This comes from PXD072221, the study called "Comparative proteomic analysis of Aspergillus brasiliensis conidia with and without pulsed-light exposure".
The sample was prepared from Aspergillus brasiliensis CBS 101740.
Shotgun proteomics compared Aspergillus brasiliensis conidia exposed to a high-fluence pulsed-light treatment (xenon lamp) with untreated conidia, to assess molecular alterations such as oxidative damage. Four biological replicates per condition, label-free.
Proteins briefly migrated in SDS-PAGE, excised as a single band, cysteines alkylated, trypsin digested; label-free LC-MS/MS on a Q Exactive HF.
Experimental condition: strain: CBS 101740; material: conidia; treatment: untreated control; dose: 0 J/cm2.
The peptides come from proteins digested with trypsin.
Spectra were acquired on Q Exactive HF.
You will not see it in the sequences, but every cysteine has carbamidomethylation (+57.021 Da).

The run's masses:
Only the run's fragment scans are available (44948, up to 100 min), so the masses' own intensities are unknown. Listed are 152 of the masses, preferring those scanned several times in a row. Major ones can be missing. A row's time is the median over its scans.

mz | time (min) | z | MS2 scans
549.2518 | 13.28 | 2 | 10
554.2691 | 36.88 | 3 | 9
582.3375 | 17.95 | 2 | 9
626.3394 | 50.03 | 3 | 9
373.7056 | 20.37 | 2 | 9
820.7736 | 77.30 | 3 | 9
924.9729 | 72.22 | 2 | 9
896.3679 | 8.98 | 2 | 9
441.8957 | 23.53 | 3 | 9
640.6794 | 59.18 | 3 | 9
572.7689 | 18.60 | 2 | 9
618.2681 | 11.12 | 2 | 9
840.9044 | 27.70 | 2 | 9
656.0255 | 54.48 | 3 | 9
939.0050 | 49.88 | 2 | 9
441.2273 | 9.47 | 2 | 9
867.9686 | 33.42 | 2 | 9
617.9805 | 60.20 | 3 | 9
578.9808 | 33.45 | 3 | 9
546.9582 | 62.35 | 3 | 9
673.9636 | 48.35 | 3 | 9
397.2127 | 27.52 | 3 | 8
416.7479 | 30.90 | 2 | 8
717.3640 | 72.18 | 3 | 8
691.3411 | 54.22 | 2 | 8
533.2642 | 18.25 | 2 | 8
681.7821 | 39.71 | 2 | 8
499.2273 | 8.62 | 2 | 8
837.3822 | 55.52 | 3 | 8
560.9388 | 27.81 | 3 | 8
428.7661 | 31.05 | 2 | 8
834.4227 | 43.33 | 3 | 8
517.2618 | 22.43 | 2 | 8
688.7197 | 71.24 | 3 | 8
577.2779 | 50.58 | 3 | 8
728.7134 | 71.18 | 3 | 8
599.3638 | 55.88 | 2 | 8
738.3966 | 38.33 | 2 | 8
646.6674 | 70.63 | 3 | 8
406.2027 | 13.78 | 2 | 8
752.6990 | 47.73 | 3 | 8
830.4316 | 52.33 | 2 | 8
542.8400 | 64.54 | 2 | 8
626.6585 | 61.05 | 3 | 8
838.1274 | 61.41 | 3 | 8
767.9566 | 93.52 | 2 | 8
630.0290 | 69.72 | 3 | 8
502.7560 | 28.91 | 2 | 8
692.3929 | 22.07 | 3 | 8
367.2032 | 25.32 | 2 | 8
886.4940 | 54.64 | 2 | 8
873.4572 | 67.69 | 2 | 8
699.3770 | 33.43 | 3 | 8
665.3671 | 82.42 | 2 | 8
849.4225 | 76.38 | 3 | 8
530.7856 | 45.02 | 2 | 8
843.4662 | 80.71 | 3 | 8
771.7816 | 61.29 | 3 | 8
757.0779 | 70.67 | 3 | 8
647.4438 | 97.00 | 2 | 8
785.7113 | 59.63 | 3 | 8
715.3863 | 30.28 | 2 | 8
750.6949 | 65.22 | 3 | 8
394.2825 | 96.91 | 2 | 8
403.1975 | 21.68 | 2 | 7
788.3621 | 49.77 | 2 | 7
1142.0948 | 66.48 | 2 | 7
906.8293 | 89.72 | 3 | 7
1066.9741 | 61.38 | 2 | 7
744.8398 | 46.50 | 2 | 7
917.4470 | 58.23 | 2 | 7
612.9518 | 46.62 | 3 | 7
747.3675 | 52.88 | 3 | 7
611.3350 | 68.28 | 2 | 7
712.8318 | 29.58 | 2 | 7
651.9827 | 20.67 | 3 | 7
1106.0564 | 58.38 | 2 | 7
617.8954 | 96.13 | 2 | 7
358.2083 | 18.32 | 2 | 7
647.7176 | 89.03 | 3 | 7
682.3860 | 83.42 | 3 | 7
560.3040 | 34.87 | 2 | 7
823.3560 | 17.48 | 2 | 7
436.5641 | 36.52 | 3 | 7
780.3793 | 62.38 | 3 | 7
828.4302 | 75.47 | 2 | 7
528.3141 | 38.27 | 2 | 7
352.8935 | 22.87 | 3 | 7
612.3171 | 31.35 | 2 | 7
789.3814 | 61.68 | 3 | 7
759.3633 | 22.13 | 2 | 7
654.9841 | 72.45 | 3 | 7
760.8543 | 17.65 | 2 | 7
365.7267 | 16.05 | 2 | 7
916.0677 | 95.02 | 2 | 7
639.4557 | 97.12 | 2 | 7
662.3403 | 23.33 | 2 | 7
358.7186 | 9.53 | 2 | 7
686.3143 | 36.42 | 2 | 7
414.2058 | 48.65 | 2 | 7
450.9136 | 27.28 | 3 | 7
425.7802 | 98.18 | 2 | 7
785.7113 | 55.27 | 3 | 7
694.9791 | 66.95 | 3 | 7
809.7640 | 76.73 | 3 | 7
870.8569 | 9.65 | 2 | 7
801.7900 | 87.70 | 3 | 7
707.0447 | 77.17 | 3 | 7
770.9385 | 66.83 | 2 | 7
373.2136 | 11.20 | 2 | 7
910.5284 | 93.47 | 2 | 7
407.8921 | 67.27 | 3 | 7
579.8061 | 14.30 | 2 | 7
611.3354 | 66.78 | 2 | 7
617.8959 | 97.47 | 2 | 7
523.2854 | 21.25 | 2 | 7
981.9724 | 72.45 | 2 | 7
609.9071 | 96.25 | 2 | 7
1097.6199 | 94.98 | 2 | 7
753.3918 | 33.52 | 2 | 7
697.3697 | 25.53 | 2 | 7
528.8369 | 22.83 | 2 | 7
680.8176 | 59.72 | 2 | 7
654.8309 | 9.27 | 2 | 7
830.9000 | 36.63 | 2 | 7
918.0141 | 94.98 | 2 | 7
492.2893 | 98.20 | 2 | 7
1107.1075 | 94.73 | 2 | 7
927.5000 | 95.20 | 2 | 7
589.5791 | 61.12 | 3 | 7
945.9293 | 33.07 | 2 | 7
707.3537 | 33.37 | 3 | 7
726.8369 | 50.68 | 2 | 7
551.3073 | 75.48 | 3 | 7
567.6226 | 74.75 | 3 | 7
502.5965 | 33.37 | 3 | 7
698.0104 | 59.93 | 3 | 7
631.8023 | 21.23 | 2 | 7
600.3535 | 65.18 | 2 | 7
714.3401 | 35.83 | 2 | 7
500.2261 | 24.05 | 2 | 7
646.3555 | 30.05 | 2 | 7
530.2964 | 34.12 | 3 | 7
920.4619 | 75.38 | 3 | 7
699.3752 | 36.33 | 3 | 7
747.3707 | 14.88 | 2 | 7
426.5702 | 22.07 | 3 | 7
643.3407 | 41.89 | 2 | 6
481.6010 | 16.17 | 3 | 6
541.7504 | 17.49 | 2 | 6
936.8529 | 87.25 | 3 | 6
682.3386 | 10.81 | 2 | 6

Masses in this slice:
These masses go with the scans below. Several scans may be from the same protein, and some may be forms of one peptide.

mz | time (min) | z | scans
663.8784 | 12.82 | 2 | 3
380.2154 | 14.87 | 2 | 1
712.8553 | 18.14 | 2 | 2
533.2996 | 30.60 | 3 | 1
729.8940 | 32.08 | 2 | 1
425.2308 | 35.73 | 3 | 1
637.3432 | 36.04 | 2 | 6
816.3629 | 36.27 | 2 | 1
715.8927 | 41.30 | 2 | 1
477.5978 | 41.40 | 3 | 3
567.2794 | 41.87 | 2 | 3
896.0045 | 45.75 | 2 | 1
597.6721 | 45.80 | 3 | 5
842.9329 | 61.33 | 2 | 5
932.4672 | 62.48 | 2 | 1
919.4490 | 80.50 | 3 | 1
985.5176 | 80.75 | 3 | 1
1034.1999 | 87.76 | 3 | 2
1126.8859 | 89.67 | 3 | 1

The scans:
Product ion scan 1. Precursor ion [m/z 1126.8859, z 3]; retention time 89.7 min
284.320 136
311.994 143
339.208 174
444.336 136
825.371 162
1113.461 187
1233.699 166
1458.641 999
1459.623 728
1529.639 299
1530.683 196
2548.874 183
Best hit: YSIVVAATASEAAPLQYLAPFTGCAMGEWFR picked at isotope +1 - 0.60
Source protein: ATP synthase subunit alpha (ASPBRDRAFT_43049, A0A1L9UJ47), if the peptide is right
Labelled peaks: 825.37 -> y6, 1113.46 -> y9, 1458.64 -> y12, 1529.64 -> y13

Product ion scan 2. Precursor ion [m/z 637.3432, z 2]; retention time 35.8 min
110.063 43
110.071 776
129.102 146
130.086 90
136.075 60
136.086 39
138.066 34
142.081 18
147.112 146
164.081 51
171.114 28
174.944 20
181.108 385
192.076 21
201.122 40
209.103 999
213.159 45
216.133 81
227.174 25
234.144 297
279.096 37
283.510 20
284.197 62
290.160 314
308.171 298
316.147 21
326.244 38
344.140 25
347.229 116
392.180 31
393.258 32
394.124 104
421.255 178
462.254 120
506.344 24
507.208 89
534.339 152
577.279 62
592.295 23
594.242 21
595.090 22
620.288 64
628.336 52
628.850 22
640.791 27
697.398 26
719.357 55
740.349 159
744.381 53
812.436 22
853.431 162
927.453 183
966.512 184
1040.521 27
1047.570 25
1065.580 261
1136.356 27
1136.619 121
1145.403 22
Best hit: HAVIIYDDLSK - 0.99
Source protein: ATP synthase subunit alpha (ASPBRDRAFT_43049, A0A1L9UJ47)
Labelled peaks: 110.07 -> immonium H, 129.10 -> y1-H2O, 130.09 -> y1-NH3, 136.08 -> immonium Y, 147.11 -> y1, 171.11 -> int AV, 181.11 -> a2, 201.12 -> int LS, 209.10 -> b2, 213.16 -> int VI, 216.13 -> y2-H2O, 227.17 -> int II, 234.14 -> y2, 279.10 -> int YD, 284.20 -> int AVI, 290.16 -> b3-H2O, 308.17 -> b3, 316.15 -> int DLS, 326.24 -> int VII, 347.23 -> y3, 392.18 -> int IYD, 393.26 -> a4, 394.12 -> int YDD, 421.26 -> b4, 462.25 -> y4, 506.34 -> a5, 507.21 -> int IYDD, 534.34 -> b5, 577.28 -> y5, 628.34 -> parent-H2O^2, 697.40 -> b6, 740.35 -> y6, 812.44 -> b7, 853.43 -> y7, 927.45 -> b8, 966.51 -> y8, 1047.57 -> y9-H2O, 1065.58 -> y9, 1136.62 -> y10

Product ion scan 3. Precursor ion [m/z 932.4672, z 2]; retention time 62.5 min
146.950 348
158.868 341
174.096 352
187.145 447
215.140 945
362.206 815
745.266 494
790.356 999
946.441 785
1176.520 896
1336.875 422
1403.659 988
Best hit: TLFVGGITEGVGGDEGVEK - 0.90
Source protein: PWI domain-containing protein (ASPBRDRAFT_152480, A0A1L9UJF4)
Labelled peaks: 187.15 -> a2, 215.14 -> b2, 362.21 -> b3, 790.36 -> y8, 946.44 -> y10, 1176.52 -> y12, 1403.66 -> y15

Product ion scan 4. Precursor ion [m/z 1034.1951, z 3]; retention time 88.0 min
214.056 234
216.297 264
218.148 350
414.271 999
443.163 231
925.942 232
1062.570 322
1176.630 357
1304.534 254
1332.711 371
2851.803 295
Best hit: QYSPM(ox)AVSDMVPLIFAGVNGYLDSIPVAK picked at isotope +2 - 0.30; or QYSPMAVSDM(ox)VPLIFAGVNGYLDSIPVAK picked at isotope +2 - 0.30
Source protein: ATP synthase subunit alpha (ASPBRDRAFT_43049, A0A1L9UJ47), if the peptide is right
Labelled peaks (first sequence): 218.15 -> y2, 414.27 -> y4, 1062.57 -> y10, 1176.63 -> y11, 1332.71 -> y13

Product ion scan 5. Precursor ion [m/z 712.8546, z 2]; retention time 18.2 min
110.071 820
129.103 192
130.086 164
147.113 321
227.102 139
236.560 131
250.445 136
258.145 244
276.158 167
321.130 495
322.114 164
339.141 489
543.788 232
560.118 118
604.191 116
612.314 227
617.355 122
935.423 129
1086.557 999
Best hit: SNHPEIQETIEK - 0.90
Source protein: ATP synthase subunit alpha (ASPBRDRAFT_43049, A0A1L9UJ47)
Labelled peaks: 110.07 -> immonium H, 129.10 -> y1-H2O, 130.09 -> y1-NH3, 147.11 -> y1, 227.10 -> int PE, 258.15 -> y2-H2O, 276.16 -> y2, 321.13 -> b3-H2O, 322.11 -> b3-NH3, 339.14 -> b3, 543.79 -> y9^2, 612.31 -> y10^2, 935.42 -> b8, 1086.56 -> y9

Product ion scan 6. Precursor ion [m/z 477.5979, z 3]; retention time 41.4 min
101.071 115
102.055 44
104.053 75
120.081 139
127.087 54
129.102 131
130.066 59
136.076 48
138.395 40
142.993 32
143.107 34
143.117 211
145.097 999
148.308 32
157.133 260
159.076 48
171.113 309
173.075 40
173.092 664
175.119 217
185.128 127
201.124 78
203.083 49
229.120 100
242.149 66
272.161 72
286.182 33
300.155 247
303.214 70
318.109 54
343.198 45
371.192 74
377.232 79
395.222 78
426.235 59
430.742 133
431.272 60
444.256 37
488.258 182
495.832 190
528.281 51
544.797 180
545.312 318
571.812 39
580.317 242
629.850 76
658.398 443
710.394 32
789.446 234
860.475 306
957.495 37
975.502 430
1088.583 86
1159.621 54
Best hit: TAVALDAMLNQKR - 0.99
Source protein: ATP synthase subunit alpha (ASPBRDRAFT_43049, A0A1L9UJ47)
Labelled peaks: 101.07 -> immonium Q, 104.05 -> immonium M, 143.12 -> int AV-CO, 145.10 -> a2, 157.13 -> int AL-CO, 171.11 -> int AV, 173.09 -> b2, 175.12 -> y1, 185.13 -> int AL, 201.12 -> int LD-CO, 203.08 -> int AM, 229.12 -> int LD, 242.15 -> int AVA, 272.16 -> b3, 300.16 -> int ALD, 303.21 -> y2, 318.11 -> int DAM, 343.20 -> b4, 371.19 -> int ALDA, 395.22 -> y6^2, 430.74 -> y7^2, 431.27 -> y3, 488.26 -> y8^2, 544.80 -> y9^2, 545.31 -> y4, 580.32 -> y10^2, 629.85 -> y11^2, 658.40 -> y5, 789.45 -> y6, 860.48 -> y7, 957.50 -> y8-H2O, 975.50 -> y8, 1088.58 -> y9, 1159.62 -> y10

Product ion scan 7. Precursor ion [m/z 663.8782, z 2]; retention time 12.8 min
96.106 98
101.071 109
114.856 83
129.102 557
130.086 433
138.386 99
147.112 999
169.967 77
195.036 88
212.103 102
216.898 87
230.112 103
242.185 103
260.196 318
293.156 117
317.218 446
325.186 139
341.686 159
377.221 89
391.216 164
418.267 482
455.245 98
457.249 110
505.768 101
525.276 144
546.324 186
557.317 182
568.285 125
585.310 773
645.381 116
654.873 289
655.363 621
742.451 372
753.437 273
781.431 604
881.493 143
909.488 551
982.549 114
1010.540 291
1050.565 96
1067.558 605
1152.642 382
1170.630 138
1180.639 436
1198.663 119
Best hit: RSVNQPVQTGLK - 0.99
Source protein: ATP synthase subunit alpha (ASPBRDRAFT_43049, A0A1L9UJ47)
Labelled peaks: 101.07 -> immonium Q, 129.10 -> y1-H2O, 130.09 -> y1-NH3, 147.11 -> y1, 212.10 -> int QT-H2O, 230.11 -> int QT, 242.19 -> y2-H2O, 260.20 -> y2, 317.22 -> y3, 325.19 -> int QPV, 341.69 -> b6^2, 391.22 -> b7^2, 418.27 -> y4, 455.25 -> b8^2, 457.25 -> b4, 505.77 -> b9^2, 525.28 -> b10-H2O^2, 546.32 -> y5, 557.32 -> a5, 568.29 -> b5-NH3, 585.31 -> b5, 645.38 -> y6, 654.87 -> parent-H2O^2, 655.36 -> parent-NH3^2, 742.45 -> y7, 753.44 -> a7, 781.43 -> b7, 881.49 -> a8, 909.49 -> b8, 1010.54 -> b9, 1067.56 -> b10, 1152.64 -> y11-H2O, 1170.63 -> y11, 1180.64 -> b11

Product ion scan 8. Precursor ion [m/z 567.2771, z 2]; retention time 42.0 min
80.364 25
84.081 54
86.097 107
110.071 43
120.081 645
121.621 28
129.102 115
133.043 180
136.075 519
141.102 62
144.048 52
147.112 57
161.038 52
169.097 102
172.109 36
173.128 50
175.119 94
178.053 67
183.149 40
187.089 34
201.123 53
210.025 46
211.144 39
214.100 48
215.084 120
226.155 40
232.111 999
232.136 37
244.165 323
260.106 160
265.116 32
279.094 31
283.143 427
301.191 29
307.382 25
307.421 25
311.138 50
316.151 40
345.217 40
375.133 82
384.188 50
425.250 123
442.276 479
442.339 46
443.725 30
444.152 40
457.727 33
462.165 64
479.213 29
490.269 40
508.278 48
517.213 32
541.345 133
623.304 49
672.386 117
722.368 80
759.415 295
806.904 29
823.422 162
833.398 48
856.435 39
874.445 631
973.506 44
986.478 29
Best hit: CVDSMVPIGR - 0.99
Source protein: ATP synthase subunit alpha (ASPBRDRAFT_43049, A0A1L9UJ47)
Labelled peaks: 86.10 -> immonium L/I, 133.04 -> a1, 175.12 -> y1, 183.15 -> int PI-CO, 211.14 -> int PI, 232.11 -> a2, 260.11 -> b2, 375.13 -> b3, 425.25 -> y4-NH3, 442.28 -> y4, 444.15 -> b4-H2O, 462.17 -> b4, 541.35 -> y5, 672.39 -> y6, 759.42 -> y7, 856.44 -> y8-H2O, 874.45 -> y8, 973.51 -> y9
Probable second peptide in the scan: FYTVDYTPK (2+, m/z 567.28): 147.11 -> y1, 244.17 -> y2, 311.14 -> b2, 508.28 -> y4, 623.30 -> y5, 722.37 -> y6, 823.42 -> y7, 986.48 -> y8

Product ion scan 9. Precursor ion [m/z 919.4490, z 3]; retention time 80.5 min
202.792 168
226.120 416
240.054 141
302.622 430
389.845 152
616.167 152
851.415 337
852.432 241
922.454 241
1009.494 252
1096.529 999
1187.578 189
Best hit: SSPQPM(ox)TSELLTEQISSASLEFAER picked at isotope +2 - 0.55
Source protein: Mannosyl-oligosaccharide glucosidase (ASPBRDRAFT_131651, A0A1L9UC48), if the peptide is right
Labelled peaks: 226.12 -> int PQ, 851.42 -> y7, 922.45 -> y8, 1009.49 -> y9, 1096.53 -> y10, 1187.58 -> b11

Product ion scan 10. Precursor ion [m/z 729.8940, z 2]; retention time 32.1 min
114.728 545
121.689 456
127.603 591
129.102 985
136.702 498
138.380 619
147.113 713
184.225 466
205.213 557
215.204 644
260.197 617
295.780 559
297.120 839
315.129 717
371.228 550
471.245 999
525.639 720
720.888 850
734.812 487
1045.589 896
Best hit: EGQVSKELEAQLK - 0.90
Source protein: ATP synthase subunit alpha (ASPBRDRAFT_43049, A0A1L9UJ47)
Labelled peaks: 129.10 -> y1-H2O, 147.11 -> y1, 260.20 -> y2, 297.12 -> b3-H2O, 315.13 -> b3, 371.23 -> y3-NH3, 720.89 -> parent-H2O^2, 1045.59 -> y9

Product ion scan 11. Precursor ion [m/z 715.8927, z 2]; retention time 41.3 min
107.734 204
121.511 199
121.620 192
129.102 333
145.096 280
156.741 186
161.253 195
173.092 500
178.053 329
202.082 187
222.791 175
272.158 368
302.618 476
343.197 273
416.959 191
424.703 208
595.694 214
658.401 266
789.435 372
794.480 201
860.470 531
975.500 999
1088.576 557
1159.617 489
The same neutral mass as scan 6, in a different charge state and at about the same time. Recurring here: scan 6's b3, b4, y5, y6, y7, y8, y9 and y10.
Best hit: TAVALDAMLNQKR - 0.99
Source protein: ATP synthase subunit alpha (ASPBRDRAFT_43049, A0A1L9UJ47)
Labelled peaks: 145.10 -> a2, 173.09 -> b2, 272.16 -> b3, 343.20 -> b4, 658.40 -> y5, 789.44 -> y6, 860.47 -> y7, 975.50 -> y8, 1088.58 -> y9, 1159.62 -> y10

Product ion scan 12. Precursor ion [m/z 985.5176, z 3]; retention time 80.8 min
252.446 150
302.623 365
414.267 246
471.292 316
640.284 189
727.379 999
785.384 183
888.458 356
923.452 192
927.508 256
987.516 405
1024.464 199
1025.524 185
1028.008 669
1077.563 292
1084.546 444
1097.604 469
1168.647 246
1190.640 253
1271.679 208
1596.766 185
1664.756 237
Best hit: HIEYLAPPGVLVGCDYAGIVEEVGPAVK picked at isotope +2 - 0.90
Source protein: Enoyl reductase (ER) domain-containing protein (ASPBRDRAFT_45465, A0A1L9UES5)
Labelled peaks: 414.27 -> y4, 471.29 -> y5, 727.38 -> b6, 927.51 -> y9, 1077.56 -> b10, 1097.60 -> y11, 1168.65 -> y12, 1190.64 -> b11, 1271.68 -> b12-H2O

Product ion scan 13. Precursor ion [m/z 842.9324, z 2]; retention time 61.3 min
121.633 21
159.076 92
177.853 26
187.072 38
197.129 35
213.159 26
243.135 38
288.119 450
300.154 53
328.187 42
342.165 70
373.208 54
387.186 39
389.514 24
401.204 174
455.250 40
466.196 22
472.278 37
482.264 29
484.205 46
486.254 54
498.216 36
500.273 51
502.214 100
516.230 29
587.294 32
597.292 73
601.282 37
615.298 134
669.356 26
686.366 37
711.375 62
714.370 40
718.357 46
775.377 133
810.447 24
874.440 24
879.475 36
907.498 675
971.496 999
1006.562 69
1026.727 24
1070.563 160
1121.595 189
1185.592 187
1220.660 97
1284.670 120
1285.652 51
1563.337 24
Best hit: TGEIVDVPVGPEM(ox)LGR - 0.99
Source protein: ATP synthase subunit alpha (ASPBRDRAFT_43049, A0A1L9UJ47)
Labelled peaks: 159.08 -> b2, 187.07 -> int GE, 197.13 -> int VP, 213.16 -> int IV, 243.14 -> int EI, 288.12 -> b3, 300.15 -> int GEI, 328.19 -> int IVD, 373.21 -> a4, 401.20 -> b4, 472.28 -> a5, 482.26 -> b5-H2O, 486.25 -> y9^2, 500.27 -> b5, 597.29 -> b6-H2O, 615.30 -> b6, 711.38 -> y7-CH4SO, 714.37 -> b7, 718.36 -> y6, 775.38 -> y7, 810.45 -> y8-CH4SO, 874.44 -> y8, 907.50 -> y9-CH4SO, 971.50 -> y9, 1006.56 -> y10-CH4SO, 1070.56 -> y10, 1121.60 -> y11-CH4SO, 1185.59 -> y11, 1220.66 -> y12-CH4SO, 1284.67 -> y12

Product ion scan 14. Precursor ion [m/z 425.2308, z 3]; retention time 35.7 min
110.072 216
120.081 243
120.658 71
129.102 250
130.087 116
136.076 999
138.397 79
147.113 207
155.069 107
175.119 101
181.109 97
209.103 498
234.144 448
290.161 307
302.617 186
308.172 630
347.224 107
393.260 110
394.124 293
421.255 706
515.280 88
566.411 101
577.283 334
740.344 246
Same neutral mass as scan 2, in a different charge state and at about the same time. The peaks in common include that scan's b2, b3, b4, y1, y2, y3, y5 and y6.
Best hit: HAVIIYDDLSK - 0.99
Source protein: ATP synthase subunit alpha (ASPBRDRAFT_43049, A0A1L9UJ47)
Labelled peaks: 110.07 -> immonium H, 129.10 -> y1-H2O, 130.09 -> y1-NH3, 136.08 -> immonium Y, 147.11 -> y1, 181.11 -> a2, 209.10 -> b2, 234.14 -> y2, 290.16 -> b3-H2O, 308.17 -> b3, 347.22 -> y3, 393.26 -> a4, 394.12 -> int YDD, 421.26 -> b4, 577.28 -> y5, 740.34 -> y6

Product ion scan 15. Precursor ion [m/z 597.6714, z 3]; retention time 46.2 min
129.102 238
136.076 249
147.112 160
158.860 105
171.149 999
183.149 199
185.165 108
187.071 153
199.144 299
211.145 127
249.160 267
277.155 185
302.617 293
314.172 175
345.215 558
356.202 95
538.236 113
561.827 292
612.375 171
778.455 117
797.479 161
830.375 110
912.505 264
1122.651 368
Best hit: VVDALGNPIDGKGPIPTK - 0.90
Source protein: ATP synthase subunit alpha (ASPBRDRAFT_43049, A0A1L9UJ47)
Labelled peaks: 129.10 -> y1-H2O, 147.11 -> y1, 171.15 -> a2, 183.15 -> int PI-CO, 187.07 -> int DA, 199.14 -> b2, 211.15 -> int PI, 314.17 -> b3, 345.22 -> y3, 561.83 -> y11^2, 612.38 -> y6, 797.48 -> y8, 912.51 -> y9, 1122.65 -> y11

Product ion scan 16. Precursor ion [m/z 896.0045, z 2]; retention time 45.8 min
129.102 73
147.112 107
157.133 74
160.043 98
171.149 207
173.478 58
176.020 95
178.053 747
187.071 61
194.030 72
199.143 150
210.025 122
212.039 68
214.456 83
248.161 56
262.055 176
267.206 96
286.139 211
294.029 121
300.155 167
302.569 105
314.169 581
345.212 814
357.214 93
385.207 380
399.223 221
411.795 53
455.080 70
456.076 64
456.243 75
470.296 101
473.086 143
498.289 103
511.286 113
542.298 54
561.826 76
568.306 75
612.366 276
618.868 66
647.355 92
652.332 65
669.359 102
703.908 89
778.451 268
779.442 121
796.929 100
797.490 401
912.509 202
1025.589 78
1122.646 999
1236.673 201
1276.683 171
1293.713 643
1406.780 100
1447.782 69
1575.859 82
Same neutral mass as scan 15, at another charge and at about the same time. Recurring here: scan 15's b3, y1, y3, y6, y8, y9, y11 and y11^2.
Best hit: VVDALGNPIDGKGPIPTK - 0.99
Source protein: ATP synthase subunit alpha (ASPBRDRAFT_43049, A0A1L9UJ47)
Labelled peaks: 129.10 -> y1-H2O, 147.11 -> y1, 171.15 -> a2, 187.07 -> int DA, 199.14 -> b2, 248.16 -> y2, 286.14 -> int VDA, 300.16 -> int DAL, 314.17 -> b3, 345.21 -> y3, 357.21 -> a4, 385.21 -> b4, 399.22 -> int VDAL, 470.30 -> a5, 498.29 -> b5, 511.29 -> int PIDGK, 561.83 -> y11^2, 568.31 -> int PIDGKG, 612.37 -> y6, 647.36 -> y13^2, 652.33 -> b7-NH3, 669.36 -> b7, 703.91 -> y14^2, 796.93 -> y16^2, 797.49 -> y8, 912.51 -> y9, 1025.59 -> y10, 1122.65 -> y11, 1236.67 -> b13, 1276.68 -> y13-NH3, 1293.71 -> y13, 1406.78 -> y14, 1575.86 -> y16-NH3

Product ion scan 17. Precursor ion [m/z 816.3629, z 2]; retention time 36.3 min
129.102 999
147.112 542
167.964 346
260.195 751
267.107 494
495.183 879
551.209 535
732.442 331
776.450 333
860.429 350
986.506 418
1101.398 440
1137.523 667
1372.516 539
Best hit: (ac)-ADEHYNAEEAAEIK - 0.90
Source protein: 40S ribosomal protein S15 (ASPBRDRAFT_55120, A0A1L9UJL8)
Labelled peaks: 129.10 -> y1-H2O, 147.11 -> y1, 260.20 -> y2, 267.11 -> int EH, 495.18 -> b4, 551.21 -> b9^2, 860.43 -> y8, 1101.40 -> b9, 1137.52 -> y10, 1372.52 -> b12

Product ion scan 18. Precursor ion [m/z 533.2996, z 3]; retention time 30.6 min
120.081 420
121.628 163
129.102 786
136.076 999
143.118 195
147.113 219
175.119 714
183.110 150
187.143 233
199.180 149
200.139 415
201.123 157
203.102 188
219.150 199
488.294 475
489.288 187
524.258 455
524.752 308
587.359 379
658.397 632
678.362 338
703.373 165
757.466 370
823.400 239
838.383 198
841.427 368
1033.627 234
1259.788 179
Best hit: KLYCIYVAVGQKR - 0.99
Source protein: ATP synthase subunit alpha (ASPBRDRAFT_43049, A0A1L9UJ47)
Labelled peaks: 136.08 -> immonium Y, 175.12 -> y1, 488.29 -> y4, 587.36 -> y5, 658.40 -> y6, 678.36 -> b5, 757.47 -> y7, 841.43 -> b6

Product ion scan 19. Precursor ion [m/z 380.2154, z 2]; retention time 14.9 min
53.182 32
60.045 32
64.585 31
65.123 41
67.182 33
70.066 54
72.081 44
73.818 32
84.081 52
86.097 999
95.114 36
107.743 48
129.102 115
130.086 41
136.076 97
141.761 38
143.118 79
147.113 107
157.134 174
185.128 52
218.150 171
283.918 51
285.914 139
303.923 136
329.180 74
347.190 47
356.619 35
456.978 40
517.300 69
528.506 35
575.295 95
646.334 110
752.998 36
Best hit: LADIEAK - 0.98
Source protein: UBA domain-containing protein (ASPBRDRAFT_44315, A0A1L9UI70)
Labelled peaks: 84.08 -> immonium K-NH3, 86.10 -> immonium L/I, 129.10 -> y1-H2O, 130.09 -> y1-NH3, 147.11 -> y1, 157.13 -> a2, 185.13 -> b2, 218.15 -> y2, 329.18 -> y3-H2O, 347.19 -> y3, 575.30 -> y5, 646.33 -> y6

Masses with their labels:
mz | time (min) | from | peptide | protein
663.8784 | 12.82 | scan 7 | RSVNQPVQTGLK | ATP synthase subunit alpha (A0A1L9UJ47)
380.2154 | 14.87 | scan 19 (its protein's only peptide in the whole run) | LADIEAK | UBA domain-containing protein (A0A1L9UI70) (rests on one peptide)
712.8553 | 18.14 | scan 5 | SNHPEIQETIEK | ATP synthase subunit alpha (A0A1L9UJ47)
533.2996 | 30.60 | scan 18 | KLYCIYVAVGQKR | ATP synthase subunit alpha (A0A1L9UJ47)
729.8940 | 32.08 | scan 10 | EGQVSKELEAQLK | ATP synthase subunit alpha (A0A1L9UJ47)
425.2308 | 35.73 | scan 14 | HAVIIYDDLSK | ATP synthase subunit alpha (A0A1L9UJ47)
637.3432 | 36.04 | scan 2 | HAVIIYDDLSK | ATP synthase subunit alpha (A0A1L9UJ47)
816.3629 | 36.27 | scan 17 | (ac)-ADEHYNAEEAAEIK | 40S ribosomal protein S15 (A0A1L9UJL8)
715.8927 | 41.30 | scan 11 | TAVALDAMLNQKR | ATP synthase subunit alpha (A0A1L9UJ47)
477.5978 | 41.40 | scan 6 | TAVALDAMLNQKR | ATP synthase subunit alpha (A0A1L9UJ47)
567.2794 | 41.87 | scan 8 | CVDSMVPIGR | ATP synthase subunit alpha (A0A1L9UJ47)
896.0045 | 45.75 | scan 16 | VVDALGNPIDGKGPIPTK | ATP synthase subunit alpha (A0A1L9UJ47)
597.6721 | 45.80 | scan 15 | VVDALGNPIDGKGPIPTK | ATP synthase subunit alpha (A0A1L9UJ47)
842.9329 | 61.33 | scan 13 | TGEIVDVPVGPEM(ox)LGR | ATP synthase subunit alpha (A0A1L9UJ47)
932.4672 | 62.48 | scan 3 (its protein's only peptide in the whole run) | TLFVGGITEGVGGDEGVEK | PWI domain-containing protein (A0A1L9UJF4) (rests on one peptide)
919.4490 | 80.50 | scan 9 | SSPQPM(ox)TSELLTEQISSASLEFAER picked at isotope +2 (uncertain) | Mannosyl-oligosaccharide glucosidase (A0A1L9UC48), if the peptide is right
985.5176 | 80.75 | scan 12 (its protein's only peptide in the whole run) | HIEYLAPPGVLVGCDYAGIVEEVGPAVK picked at isotope +2 | Enoyl reductase (ER) domain-containing protein (A0A1L9UES5) (rests on one peptide)
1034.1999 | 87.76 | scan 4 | QYSPM(ox)AVSDMVPLIFAGVNGYLDSIPVAK picked at isotope +2 (only a guess) | ATP synthase subunit alpha (A0A1L9UJ47), if the peptide is right
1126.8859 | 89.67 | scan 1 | YSIVVAATASEAAPLQYLAPFTGCAMGEWFR picked at isotope +1 (uncertain) | ATP synthase subunit alpha (A0A1L9UJ47), if the peptide is right

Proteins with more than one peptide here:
- Scans 2, 5, 6, 7, 8, 10, 11, 13, 14, 15, 16 and 18: 9 peptides of ATP synthase subunit alpha (ASPBRDRAFT_43049, A0A1L9UJ47). These scans cover residues 48-81, 97-118, 133-145, 155-167, 220-230 and 431-455 of its 467 residues. Scans 1 and 4 may belong here too.